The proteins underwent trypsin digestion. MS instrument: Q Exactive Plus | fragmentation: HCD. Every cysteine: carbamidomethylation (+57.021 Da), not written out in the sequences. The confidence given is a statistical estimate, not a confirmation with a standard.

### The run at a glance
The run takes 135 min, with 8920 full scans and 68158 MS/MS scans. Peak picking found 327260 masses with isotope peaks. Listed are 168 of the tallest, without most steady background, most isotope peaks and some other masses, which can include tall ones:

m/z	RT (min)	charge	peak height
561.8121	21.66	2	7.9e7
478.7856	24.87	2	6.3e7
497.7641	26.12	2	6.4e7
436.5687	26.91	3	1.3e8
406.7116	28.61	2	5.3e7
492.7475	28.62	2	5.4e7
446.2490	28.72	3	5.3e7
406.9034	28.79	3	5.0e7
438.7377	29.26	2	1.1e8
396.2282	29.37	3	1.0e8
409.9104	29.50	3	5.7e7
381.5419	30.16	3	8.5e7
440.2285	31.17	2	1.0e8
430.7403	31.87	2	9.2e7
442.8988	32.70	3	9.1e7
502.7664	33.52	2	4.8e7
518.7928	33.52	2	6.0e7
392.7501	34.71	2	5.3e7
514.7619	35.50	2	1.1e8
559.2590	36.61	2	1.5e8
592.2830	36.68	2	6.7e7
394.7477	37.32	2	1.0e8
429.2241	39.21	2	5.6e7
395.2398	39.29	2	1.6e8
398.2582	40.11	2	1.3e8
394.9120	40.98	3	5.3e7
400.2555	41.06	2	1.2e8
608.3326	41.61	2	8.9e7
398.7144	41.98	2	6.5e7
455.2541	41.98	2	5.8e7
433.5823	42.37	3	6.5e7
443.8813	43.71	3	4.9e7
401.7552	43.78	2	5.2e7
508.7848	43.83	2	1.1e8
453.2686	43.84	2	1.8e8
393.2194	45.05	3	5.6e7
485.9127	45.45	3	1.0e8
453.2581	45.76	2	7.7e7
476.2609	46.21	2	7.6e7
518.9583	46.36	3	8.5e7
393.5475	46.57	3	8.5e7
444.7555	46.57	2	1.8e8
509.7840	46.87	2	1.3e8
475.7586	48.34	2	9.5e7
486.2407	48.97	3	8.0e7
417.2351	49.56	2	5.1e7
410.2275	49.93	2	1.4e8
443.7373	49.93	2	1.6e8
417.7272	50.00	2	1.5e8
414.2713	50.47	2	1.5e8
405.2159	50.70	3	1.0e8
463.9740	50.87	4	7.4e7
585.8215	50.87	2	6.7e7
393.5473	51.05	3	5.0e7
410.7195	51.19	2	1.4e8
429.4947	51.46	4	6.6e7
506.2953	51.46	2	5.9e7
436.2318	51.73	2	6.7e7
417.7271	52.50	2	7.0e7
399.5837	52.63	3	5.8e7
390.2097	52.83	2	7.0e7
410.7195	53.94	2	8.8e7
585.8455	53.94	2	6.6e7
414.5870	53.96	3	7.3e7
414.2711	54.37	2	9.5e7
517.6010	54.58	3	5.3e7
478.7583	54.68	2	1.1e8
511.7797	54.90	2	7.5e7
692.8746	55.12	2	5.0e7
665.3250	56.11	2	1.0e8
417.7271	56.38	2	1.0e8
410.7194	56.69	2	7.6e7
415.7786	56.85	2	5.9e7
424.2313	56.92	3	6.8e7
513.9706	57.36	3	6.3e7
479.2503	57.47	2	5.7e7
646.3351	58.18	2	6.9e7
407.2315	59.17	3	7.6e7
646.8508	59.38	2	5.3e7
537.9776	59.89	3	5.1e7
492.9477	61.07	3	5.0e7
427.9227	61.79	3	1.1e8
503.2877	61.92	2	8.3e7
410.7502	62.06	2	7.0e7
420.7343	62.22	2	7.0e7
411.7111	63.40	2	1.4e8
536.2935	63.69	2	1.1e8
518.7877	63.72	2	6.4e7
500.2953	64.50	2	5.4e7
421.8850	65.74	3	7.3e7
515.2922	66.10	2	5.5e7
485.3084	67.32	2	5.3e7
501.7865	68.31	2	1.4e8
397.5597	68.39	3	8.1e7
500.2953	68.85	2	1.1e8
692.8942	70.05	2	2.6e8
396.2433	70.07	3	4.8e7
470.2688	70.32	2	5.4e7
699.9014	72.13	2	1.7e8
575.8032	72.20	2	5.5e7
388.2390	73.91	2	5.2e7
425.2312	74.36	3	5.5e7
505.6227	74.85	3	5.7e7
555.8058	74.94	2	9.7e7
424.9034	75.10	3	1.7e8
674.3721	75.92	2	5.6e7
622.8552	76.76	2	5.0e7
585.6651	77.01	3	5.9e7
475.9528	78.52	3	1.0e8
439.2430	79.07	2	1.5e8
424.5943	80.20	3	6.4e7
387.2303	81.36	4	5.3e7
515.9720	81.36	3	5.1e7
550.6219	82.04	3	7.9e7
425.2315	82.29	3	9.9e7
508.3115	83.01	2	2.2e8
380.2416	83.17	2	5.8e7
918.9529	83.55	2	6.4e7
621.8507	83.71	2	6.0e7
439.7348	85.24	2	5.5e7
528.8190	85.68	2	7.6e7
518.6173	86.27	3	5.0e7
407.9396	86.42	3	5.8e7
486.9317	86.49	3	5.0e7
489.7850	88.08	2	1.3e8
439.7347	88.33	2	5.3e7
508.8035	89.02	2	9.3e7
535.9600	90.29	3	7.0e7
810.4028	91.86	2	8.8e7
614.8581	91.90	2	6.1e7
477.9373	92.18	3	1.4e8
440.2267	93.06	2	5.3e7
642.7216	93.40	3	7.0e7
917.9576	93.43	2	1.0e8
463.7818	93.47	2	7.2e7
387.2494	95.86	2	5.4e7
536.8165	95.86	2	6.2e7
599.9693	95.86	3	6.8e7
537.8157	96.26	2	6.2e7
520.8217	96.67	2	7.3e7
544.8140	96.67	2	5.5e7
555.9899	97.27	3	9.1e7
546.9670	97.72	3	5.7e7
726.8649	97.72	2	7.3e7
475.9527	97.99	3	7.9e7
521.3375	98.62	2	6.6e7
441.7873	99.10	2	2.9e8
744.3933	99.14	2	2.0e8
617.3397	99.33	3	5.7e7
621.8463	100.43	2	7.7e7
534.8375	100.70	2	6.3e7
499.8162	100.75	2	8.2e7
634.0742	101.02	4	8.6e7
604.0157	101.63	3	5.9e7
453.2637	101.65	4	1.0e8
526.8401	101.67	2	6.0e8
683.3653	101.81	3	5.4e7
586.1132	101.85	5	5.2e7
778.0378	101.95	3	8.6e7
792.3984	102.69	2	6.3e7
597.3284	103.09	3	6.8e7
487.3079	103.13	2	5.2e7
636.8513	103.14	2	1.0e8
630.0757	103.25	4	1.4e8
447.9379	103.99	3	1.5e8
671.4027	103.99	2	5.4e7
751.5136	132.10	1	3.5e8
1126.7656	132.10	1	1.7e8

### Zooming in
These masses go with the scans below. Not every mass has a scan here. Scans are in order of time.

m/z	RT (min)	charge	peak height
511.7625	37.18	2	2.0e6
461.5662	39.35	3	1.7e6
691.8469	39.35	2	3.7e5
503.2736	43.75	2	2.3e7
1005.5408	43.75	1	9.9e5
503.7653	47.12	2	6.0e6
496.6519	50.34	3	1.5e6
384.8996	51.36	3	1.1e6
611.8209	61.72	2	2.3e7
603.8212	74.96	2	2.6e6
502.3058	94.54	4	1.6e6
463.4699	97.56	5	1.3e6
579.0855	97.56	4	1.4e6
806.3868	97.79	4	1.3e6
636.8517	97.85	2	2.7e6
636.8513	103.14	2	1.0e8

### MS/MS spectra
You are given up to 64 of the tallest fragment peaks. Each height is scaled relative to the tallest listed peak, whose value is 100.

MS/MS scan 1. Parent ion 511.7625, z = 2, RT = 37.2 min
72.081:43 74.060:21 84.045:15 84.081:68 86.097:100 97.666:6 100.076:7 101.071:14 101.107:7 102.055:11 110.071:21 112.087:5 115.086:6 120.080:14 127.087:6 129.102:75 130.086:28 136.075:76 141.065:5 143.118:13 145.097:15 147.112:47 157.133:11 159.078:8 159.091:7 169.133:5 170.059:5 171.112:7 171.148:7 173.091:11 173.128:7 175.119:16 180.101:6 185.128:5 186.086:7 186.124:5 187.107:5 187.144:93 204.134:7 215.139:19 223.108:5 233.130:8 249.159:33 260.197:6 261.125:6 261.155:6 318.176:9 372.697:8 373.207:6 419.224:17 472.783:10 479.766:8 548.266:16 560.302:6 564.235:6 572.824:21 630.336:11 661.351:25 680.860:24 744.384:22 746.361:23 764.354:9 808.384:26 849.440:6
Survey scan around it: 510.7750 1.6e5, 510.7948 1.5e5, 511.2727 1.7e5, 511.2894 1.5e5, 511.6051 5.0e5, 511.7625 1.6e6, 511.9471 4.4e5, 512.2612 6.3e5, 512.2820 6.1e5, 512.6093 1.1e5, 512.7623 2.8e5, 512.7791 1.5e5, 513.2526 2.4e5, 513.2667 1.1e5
Rank 1: TLM[+15.9949]LQ[+0.9840]TGGGK [high, 99%]
Annotation: 86.097 [immonium L/I] | 187.144 [a2] | 129.102 [y1-H2O] | 84.081 [immonium K-NH3] | 147.112 [y1] | 130.086 [y1-NH3] | 808.384 [y8] | 661.351 [y7] | 744.384 [y8-CH4SO] | 74.060 [a1] | 215.139 [b2] | 419.224 [y5] | 548.266 [y6] | 318.176 [y4] | 479.766 [precursor-CH4SO(2+)] | 204.134 [y2] | 101.107 [immonium K] | 261.155 [y3] | 186.124 [y2-H2O] | 187.107 [y2-NH3]

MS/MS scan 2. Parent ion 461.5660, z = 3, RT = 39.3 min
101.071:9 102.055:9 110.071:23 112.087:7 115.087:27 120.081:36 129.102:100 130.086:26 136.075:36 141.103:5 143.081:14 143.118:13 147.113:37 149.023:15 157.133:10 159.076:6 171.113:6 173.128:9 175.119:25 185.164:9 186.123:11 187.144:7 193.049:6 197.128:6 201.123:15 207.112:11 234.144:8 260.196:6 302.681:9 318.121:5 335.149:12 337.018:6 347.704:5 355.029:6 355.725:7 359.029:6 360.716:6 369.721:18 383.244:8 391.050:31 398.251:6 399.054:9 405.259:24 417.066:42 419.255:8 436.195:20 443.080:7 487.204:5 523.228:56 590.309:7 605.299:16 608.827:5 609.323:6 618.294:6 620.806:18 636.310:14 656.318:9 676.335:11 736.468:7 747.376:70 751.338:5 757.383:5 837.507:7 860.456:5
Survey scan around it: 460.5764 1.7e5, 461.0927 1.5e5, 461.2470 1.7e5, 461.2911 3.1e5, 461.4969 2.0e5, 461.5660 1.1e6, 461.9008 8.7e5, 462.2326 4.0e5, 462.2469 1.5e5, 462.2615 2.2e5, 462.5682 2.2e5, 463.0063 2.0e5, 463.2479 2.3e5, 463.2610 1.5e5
Rank 1: AAVRAYDLSTCR [high, 99%]
Annotation: 747.376 [b7] | 523.228 [y4] | 136.075 [immonium Y] | 115.087 [a2] | 175.119 [y1] | 436.195 [y3] | 620.806 [y10(2+)] | 143.081 [b2] | 636.310 [y5] | 335.149 [y2] | 112.087 [immonium R-NH3] | 398.251 [b4] | 318.121 [y2-NH3] | 860.456 [b8] | 751.338 [y6]

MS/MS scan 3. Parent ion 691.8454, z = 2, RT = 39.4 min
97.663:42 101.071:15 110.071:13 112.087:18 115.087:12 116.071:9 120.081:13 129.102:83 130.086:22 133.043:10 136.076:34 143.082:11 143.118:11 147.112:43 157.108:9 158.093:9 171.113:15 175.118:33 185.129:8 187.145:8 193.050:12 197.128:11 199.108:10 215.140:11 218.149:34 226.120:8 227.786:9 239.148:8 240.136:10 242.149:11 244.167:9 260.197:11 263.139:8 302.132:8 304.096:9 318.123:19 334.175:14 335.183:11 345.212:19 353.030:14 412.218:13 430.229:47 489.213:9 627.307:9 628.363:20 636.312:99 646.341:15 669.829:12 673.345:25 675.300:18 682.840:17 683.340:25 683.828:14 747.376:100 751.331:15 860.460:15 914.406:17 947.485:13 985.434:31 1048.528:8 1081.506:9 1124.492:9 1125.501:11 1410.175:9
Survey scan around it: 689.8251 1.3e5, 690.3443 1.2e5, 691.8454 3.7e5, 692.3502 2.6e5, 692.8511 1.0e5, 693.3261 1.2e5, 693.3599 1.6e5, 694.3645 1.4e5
The same neutral mass as scan 2, in a different charge state and at about the same time. Recurring here: that scan's b2, b7, b8, y1, y5 and y6.
Rank 1: AAVRAYDLSTCR [high, 99%]
Annotation: 747.376 [b7] | 636.312 [y5] | 136.076 [immonium Y] | 175.118 [y1] | 985.434 [y8] | 683.340 [precursor-NH3(2+)] | 318.123 [y2-NH3] | 112.087 [immonium R-NH3] | 682.840 [precursor-H2O(2+)] | 914.406 [y7] | 751.331 [y6] | 860.460 [b8] | 947.485 [b9] | 115.087 [a2] | 242.149 [b3] | 143.082 [b2] | 133.043 [immonium C(cam)] | 158.093 [y1-NH3] | 157.108 [y1-H2O] | 1048.528 [b10]

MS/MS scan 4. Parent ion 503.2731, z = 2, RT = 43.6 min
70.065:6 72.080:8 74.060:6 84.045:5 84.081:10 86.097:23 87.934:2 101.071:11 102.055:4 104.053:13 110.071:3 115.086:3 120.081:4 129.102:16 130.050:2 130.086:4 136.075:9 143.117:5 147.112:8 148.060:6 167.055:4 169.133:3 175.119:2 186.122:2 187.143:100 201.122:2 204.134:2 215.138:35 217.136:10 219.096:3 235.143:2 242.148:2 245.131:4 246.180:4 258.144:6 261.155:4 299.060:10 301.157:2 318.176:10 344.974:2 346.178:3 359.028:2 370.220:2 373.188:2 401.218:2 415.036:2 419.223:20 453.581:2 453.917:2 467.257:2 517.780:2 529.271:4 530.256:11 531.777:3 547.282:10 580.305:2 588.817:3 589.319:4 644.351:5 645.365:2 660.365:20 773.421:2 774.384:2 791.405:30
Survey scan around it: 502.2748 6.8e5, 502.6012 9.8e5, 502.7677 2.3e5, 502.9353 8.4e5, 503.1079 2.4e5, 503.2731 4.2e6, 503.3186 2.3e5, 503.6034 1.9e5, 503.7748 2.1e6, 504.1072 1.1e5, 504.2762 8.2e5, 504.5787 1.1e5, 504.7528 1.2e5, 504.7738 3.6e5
Against scan 1, the neutral mass is about 16.98 Da lighter. Recurring here: that scan's b2, y1, y2, y3, y4 and y5. Shifted by that mass: that scan's y8 to 791.405.
Rank 1: TLMLQTGGGK [high, 99%]
Annotation: 187.143 [a2] | 215.138 [b2] | 791.405 [y8] | 86.097 [immonium L/I] | 419.223 [y5] | 660.365 [y7] | 129.102 [y1-H2O] | 104.053 [immonium M] | 530.256 [y6-NH3] | 101.071 [immonium Q] | 547.282 [y6] | 84.081 [immonium K-NH3] | 217.136 [int. LM-CO] | 318.176 [y4] | 147.112 [y1] | 74.060 [a1] | 84.045 [immonium Q-NH3] | 130.086 [y1-NH3] | 261.155 [y3] | 529.271 [y6-H2O] | 245.131 [int. LM] | 346.178 [b3] | 204.134 [y2] | 373.188 [int. MLQ] | 242.148 [int. LQ] | 186.122 [y2-H2O] | 774.384 [y8-NH3]

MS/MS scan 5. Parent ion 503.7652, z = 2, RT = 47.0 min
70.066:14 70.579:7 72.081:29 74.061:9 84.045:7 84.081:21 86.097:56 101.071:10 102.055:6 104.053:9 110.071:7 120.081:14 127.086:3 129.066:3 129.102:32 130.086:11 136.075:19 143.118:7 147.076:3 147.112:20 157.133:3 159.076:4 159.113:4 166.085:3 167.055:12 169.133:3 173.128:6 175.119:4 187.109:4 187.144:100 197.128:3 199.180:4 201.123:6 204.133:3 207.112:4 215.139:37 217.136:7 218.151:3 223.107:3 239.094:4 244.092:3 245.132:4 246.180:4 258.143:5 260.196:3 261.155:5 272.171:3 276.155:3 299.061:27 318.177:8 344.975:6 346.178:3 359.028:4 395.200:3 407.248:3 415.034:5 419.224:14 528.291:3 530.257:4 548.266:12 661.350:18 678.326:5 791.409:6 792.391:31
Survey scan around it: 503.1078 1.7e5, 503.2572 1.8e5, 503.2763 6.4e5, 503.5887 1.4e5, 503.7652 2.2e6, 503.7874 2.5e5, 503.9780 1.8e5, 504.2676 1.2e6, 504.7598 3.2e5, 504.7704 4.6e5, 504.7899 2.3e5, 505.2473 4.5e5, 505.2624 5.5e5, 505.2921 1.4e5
Against scan 4, this peptide measures about 0.98 Da heavier. Recurring here: scan 4's b2, b3, y1, y2, y3, y4 and y5. Shifted by that mass: that scan's y6 to 548.266, y7 to 661.350, y8 to 792.391.
Rank 1: TLMLQ[+0.9840]TGGGK [high, 99%]
Annotation: 187.144 [a2] | 86.097 [immonium L/I] | 215.139 [b2] | 129.102 [y1-H2O] | 792.391 [y8] | 84.081 [immonium K-NH3] | 147.112 [y1] | 661.350 [y7] | 419.224 [y5] | 548.266 [y6] | 130.086 [y1-NH3] | 74.061 [a1] | 104.053 [immonium M] | 318.177 [y4] | 217.136 [int. LM-CO] | 261.155 [y3] | 530.257 [y6-H2O] | 187.109 [y2-NH3] | 159.076 [int. TG] | 245.132 [int. LM] | 204.133 [y2] | 197.128 [b2-H2O] | 346.178 [b3]

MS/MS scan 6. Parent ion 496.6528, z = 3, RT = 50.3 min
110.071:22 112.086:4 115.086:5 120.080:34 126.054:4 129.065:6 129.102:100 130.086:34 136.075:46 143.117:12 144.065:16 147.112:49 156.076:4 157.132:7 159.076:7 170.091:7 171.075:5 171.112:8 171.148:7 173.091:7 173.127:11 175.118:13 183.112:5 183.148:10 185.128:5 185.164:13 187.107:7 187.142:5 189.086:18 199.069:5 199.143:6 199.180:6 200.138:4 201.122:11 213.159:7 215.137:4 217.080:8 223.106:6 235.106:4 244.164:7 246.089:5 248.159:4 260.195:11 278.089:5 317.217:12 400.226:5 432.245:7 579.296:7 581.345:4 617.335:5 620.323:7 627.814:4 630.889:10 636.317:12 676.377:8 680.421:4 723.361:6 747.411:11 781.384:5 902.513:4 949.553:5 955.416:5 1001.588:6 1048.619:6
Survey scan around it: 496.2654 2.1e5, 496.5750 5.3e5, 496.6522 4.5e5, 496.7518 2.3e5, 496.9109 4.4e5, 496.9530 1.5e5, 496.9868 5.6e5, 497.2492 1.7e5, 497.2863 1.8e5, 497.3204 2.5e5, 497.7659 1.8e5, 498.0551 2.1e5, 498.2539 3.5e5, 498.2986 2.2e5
Rank 1: KVVIVGLRPEHIK [fairly high, 90%]
Annotation: 129.102 [y1-H2O] | 147.112 [y1] | 130.086 [y1-NH3] | 110.071 [immonium H] | 260.195 [y2] | 630.889 [y11(2+)] | 1048.619 [y9] | 949.553 [y8] | 112.086 [immonium R-NH3] | 680.421 [y12(2+)]

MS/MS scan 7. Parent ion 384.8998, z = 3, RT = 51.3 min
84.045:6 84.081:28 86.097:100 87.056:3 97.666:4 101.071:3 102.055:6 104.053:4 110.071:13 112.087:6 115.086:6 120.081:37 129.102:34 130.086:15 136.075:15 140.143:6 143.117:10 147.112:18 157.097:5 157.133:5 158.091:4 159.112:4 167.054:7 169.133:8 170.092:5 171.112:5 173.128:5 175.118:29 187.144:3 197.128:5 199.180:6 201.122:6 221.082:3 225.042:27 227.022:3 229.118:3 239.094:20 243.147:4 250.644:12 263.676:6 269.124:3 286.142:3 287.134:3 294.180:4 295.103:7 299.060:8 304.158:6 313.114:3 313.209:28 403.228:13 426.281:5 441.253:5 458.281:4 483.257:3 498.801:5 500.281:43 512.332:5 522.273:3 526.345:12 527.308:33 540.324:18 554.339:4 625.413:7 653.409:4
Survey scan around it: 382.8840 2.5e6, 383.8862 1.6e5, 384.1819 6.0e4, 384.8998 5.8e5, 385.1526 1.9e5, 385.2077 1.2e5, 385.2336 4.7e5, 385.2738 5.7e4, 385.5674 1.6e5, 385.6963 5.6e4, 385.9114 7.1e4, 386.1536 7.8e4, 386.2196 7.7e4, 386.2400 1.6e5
Rank 1: VGLRNIPVER [high, 99%]
Annotation: 86.097 [immonium L/I] | 500.281 [y4] | 129.102 [a2] | 527.308 [y9(2+)] | 175.118 [y1] | 540.324 [b5] | 403.228 [y3] | 250.644 [y4(2+)] | 143.117 [int. GL-CO] | 169.133 [int. PV-CO] | 625.413 [a6] | 304.158 [y2] | 84.045 [immonium E-H2O] | 102.055 [immonium E] | 201.122 [int. VE-CO] | 112.087 [immonium R-NH3] | 157.097 [b2] | 512.332 [a5] | 498.801 [y8(2+)] | 171.112 [int. GL] | 197.128 [int. PV] | 426.281 [b4] | 441.253 [int. GLRN] | 653.409 [b6] | 158.091 [y1-NH3] | 229.118 [int. VE] | 483.257 [y4-NH3] | 87.056 [immonium N] | 287.134 [y2-NH3]

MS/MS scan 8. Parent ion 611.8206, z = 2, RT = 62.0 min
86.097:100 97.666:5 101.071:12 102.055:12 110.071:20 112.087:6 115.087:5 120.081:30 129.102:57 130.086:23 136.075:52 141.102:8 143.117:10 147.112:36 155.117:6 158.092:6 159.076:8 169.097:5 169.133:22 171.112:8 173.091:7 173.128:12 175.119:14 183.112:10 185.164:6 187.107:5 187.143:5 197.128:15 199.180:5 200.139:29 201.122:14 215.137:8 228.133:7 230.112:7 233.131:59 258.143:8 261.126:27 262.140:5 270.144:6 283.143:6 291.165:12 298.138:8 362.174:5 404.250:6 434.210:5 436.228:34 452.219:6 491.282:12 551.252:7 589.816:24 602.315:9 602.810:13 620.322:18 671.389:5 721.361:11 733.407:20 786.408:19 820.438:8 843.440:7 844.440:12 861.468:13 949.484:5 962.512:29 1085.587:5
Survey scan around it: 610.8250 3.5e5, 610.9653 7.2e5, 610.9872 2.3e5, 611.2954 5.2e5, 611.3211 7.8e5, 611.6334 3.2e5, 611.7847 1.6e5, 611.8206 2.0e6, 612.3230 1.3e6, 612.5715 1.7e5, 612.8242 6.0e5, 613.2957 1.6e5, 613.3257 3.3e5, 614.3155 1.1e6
Rank 1: M[+15.9949]LTQLESLGSK [high, 99%]
Annotation: 86.097 [immonium L/I] | 233.131 [a2] | 129.102 [y1-H2O] | 147.112 [y1] | 962.512 [y9] | 261.126 [b2] | 130.086 [y1-NH3] | 733.407 [y7] | 620.322 [y6] | 197.128 [b2-CH4SO] | 201.122 [int. SL] | 861.468 [y8] | 602.810 [precursor-H2O(2+)] | 102.055 [immonium E] | 101.071 [immonium Q] | 173.128 [int. SL-CO] | 844.440 [y8-NH3] | 491.282 [y5] | 291.165 [y3] | 183.112 [int. SL-H2O] | 143.117 [int. LG-CO] | 602.315 [y6-H2O] | 258.143 [int. SLG] | 171.112 [int. LG] | 215.137 [int. LT] | 230.112 [int. TQ] | 404.250 [y4] | 362.174 [b3] | 187.143 [int. LT-CO]

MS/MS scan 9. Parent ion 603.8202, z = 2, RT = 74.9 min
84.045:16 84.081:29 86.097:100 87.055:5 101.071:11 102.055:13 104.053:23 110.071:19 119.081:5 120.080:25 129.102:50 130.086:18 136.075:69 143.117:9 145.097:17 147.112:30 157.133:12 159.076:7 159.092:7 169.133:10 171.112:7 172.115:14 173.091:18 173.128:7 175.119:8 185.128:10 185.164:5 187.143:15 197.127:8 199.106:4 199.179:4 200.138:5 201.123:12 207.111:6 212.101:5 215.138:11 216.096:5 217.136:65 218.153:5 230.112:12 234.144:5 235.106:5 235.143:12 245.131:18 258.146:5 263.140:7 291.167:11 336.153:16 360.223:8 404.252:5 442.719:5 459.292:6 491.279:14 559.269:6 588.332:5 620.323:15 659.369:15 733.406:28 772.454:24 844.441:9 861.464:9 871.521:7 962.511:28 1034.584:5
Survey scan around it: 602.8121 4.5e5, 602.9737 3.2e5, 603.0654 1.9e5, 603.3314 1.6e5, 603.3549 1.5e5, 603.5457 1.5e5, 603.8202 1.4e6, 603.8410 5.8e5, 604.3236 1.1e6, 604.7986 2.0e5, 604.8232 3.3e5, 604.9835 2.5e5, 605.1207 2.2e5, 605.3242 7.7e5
Against scan 8, this peptide measures about 16.00 Da lighter. The peaks in common include that scan's y1, y3, y4, y5, y6, y7, y8 and y9. Shifted by that mass: that scan's b2 to 245.131.
Rank 1: MLTQLESLGSK [fairly high, 90%]
Annotation: 86.097 [immonium L/I] | 217.136 [a2] | 129.102 [y1-H2O] | 147.112 [y1] | 84.081 [immonium K-NH3] | 962.511 [y9] | 733.406 [y7] | 104.053 [immonium M] | 245.131 [b2] | 130.086 [y1-NH3] | 84.045 [immonium E-H2O] | 620.323 [y6] | 491.279 [y5] | 102.055 [immonium E] | 101.071 [immonium Q] | 291.167 [y3] | 861.464 [y8] | 844.441 [y8-NH3] | 234.144 [y2] | 404.252 [y4] | 258.146 [int. SLG]

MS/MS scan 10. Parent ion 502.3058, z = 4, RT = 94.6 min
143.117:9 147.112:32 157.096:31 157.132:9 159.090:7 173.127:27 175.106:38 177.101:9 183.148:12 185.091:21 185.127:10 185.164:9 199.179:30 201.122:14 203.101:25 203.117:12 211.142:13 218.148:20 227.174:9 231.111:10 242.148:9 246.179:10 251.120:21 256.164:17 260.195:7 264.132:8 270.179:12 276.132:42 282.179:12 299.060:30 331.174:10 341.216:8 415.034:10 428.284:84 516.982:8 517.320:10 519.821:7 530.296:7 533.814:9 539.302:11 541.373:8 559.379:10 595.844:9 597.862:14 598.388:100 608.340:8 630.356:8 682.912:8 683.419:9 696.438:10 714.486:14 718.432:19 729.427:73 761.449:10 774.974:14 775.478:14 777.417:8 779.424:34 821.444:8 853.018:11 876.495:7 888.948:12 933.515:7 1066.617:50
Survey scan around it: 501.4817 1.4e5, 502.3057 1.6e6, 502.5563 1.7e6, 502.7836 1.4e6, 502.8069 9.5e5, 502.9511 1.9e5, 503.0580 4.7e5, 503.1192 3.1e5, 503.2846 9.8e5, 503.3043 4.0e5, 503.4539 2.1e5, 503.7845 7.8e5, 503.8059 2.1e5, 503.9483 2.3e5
Rank 1: TTVGVLAGIKPSSVHSILVK [high, 99%]
Annotation: 1066.617 [y10] | 175.106 [a2] | 147.112 [y1] | 203.101 [b2] | 185.091 [b2-H2O] | 718.432 [y14(2+)] | 256.164 [int. VGV] | 597.862 [y11(2+)] | 775.478 [y15(2+) isotope] | 774.974 [y15(2+)] | 270.179 [int. GVL] | 853.018 [y17(2+)] | 517.320 [y15(3+) isotope] | 559.379 [y5] | 246.179 [y2] | 696.438 [y6] | 242.148 [int. LAG] | 683.419 [y13(2+) isotope] | 533.814 [y10(2+)] | 516.982 [y15(3+)] | 682.912 [y13(2+)] | 541.373 [y5-H2O] | 341.216 [int. GVLA]

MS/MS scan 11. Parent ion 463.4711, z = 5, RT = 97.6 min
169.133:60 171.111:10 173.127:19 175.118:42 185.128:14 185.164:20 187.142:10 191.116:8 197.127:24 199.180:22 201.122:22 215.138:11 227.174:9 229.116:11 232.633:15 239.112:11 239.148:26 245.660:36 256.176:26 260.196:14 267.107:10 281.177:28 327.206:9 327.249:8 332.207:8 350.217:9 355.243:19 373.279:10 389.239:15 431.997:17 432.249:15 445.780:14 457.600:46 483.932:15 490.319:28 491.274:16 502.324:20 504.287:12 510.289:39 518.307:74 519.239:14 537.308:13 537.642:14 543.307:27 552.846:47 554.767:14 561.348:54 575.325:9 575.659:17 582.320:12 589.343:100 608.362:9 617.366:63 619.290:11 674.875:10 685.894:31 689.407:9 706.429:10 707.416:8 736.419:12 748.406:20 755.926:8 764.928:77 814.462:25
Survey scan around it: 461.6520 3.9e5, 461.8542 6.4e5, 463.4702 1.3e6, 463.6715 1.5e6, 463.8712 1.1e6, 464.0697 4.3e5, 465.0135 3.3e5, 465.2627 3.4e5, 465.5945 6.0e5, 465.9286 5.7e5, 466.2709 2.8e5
Rank 1: VRVYAPVGTHETLLAYLVRR [high, 99%]
Annotation: 589.343 [b5] | 764.928 [y13(2+)] | 518.307 [b4] | 617.366 [y10(2+)] | 169.133 [int. PV-CO] | 561.348 [a5] | 552.846 [y9(2+)] | 457.600 [y11(3+)] | 175.118 [y1] | 510.289 [y13(3+)] | 685.894 [y11(2+)] | 543.307 [y14(3+)] | 239.148 [b2-NH3] | 256.176 [b2] | 814.462 [y14(2+)] | 197.127 [int. PV] | 199.180 [int. LL-CO] | 502.324 [y8(2+)] | 355.243 [b3] | 575.659 [y15(3+)] | 389.239 [y6(2+)] | 185.128 [int. LA] | 445.780 [y7(2+)] | 736.419 [y12(2+)] | 239.112 [int. TH] | 215.138 [int. TL] | 187.142 [int. TL-CO] | 706.429 [y5] | 267.107 [int. HE] | 689.407 [y5-NH3] | 608.362 [y10-H2O(2+)] | 227.174 [int. LL] | 327.249 [a3] | 755.926 [y13-H2O(2+)]

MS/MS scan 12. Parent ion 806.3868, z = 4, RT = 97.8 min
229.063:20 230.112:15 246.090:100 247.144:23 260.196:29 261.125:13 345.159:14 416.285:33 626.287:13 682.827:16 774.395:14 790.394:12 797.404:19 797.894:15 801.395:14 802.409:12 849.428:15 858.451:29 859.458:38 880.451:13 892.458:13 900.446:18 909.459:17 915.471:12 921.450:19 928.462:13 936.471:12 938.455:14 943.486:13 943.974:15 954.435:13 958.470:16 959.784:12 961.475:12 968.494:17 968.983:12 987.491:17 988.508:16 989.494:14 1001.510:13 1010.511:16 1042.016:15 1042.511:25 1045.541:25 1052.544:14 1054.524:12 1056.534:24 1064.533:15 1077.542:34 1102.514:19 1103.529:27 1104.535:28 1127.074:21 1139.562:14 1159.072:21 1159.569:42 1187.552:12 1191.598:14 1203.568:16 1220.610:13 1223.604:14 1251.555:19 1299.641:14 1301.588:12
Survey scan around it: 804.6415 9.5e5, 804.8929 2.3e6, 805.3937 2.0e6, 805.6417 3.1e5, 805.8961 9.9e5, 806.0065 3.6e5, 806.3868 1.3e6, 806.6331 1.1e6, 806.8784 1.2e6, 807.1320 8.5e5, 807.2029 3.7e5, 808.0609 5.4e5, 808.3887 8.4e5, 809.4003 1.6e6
Rank 1: no confident match

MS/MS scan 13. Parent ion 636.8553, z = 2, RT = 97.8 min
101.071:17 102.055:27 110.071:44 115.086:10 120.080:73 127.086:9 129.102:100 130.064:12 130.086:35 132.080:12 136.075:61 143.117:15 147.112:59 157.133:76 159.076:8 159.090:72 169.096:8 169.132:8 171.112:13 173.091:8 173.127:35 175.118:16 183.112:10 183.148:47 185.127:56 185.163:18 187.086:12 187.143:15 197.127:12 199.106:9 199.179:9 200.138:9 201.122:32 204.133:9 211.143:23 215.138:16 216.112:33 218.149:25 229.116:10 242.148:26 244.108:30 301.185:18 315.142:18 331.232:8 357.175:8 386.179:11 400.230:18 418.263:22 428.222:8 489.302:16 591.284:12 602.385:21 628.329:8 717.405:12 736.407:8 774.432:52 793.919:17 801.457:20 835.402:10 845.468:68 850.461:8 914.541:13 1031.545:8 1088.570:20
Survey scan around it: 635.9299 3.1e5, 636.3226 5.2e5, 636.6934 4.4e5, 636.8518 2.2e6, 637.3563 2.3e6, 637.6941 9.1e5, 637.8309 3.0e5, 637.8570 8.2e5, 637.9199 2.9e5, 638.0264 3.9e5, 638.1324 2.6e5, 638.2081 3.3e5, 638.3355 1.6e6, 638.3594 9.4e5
Rank 1: LAGWAGDLASLAK [fairly high, 90%]
Annotation: 129.102 [y1-H2O] | 157.133 [a2] | 159.090 [immonium W] | 845.468 [y9] | 147.112 [y1] | 185.127 [b2] | 774.432 [y8] | 130.086 [y1-NH3] | 216.112 [int. GW-CO] | 201.122 [y2-NH3] | 244.108 [int. GW] | 242.148 [b3] | 218.149 [y2] | 418.263 [y4] | 602.385 [y6] | 1088.570 [y11] | 315.142 [int. AGW] | 400.230 [a4] | 489.302 [y5] | 717.405 [y7] | 386.179 [int. AGWA] | 229.116 [int. DL] | 200.138 [y2-H2O] | 331.232 [y3] | 628.329 [precursor-NH3(2+)] | 1031.545 [y10] | 357.175 [int. AGDL] | 428.222 [b4] | 159.076 [int. AS]

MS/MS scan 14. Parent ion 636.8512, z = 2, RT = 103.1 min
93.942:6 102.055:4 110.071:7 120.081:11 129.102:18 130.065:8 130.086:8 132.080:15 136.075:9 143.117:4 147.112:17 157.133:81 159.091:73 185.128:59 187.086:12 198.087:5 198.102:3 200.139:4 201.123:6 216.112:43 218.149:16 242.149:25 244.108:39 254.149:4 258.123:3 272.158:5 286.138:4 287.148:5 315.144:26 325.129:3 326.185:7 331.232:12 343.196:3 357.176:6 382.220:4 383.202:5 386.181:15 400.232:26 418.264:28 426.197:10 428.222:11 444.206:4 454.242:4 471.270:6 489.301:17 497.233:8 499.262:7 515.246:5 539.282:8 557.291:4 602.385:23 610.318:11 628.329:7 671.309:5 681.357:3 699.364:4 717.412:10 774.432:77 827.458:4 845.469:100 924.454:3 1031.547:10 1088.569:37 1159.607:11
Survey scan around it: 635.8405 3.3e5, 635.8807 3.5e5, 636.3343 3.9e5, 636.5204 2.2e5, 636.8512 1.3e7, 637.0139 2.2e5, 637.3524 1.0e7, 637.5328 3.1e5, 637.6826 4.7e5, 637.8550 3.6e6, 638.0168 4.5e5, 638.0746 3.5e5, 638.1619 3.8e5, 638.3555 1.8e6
The same precursor as scan 13, but 5 min later. Shared peaks include that scan's y4, y5, y6, y7, y8, y9, y10 and y11.
Rank 1: LAGWAGDLASLAK [high, 99%]
Annotation: 845.469 [y9] | 157.133 [a2] | 774.432 [y8] | 159.091 [immonium W] | 185.128 [b2] | 216.112 [int. GW-CO] | 244.108 [int. GW] | 1088.569 [y11] | 418.264 [y4] | 315.144 [int. AGW] | 242.149 [b3] | 602.385 [y6] | 129.102 [y1-H2O] | 489.301 [y5] | 147.112 [y1] | 218.149 [y2] | 386.181 [int. AGWA] | 331.232 [y3] | 1159.607 [y12] | 717.412 [y7] | 1031.547 [y10] | 130.086 [y1-NH3] | 499.262 [b5] | 628.329 [precursor-NH3(2+)] | 471.270 [a5] | 357.176 [int. AGDL] | 201.123 [y2-NH3] | 272.158 [int. LAS] | 671.309 [b7] | 286.138 [int. GDL] | 254.149 [int. LAS-H2O] | 827.458 [y9-H2O] | 200.139 [y2-H2O] | 924.454 [b10-H2O] | 343.196 [int. ASLA] | 258.123 [int. WA]

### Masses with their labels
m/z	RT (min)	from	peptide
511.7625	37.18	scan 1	TLM[+15.9949]LQ[+0.9840]TGGGK
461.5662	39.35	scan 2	AAVRAYDLSTCR
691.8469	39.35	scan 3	AAVRAYDLSTCR
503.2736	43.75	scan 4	TLMLQTGGGK
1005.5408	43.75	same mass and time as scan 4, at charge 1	TLMLQTGGGK
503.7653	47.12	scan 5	TLMLQ[+0.9840]TGGGK
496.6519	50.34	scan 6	KVVIVGLRPEHIK
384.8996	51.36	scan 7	VGLRNIPVER
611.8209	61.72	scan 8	M[+15.9949]LTQLESLGSK
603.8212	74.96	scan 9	MLTQLESLGSK
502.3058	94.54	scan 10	TTVGVLAGIKPSSVHSILVK
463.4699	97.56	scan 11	VRVYAPVGTHETLLAYLVRR
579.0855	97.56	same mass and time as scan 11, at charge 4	VRVYAPVGTHETLLAYLVRR
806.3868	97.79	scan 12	unknown
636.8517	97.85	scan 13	LAGWAGDLASLAK
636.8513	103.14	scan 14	LAGWAGDLASLAK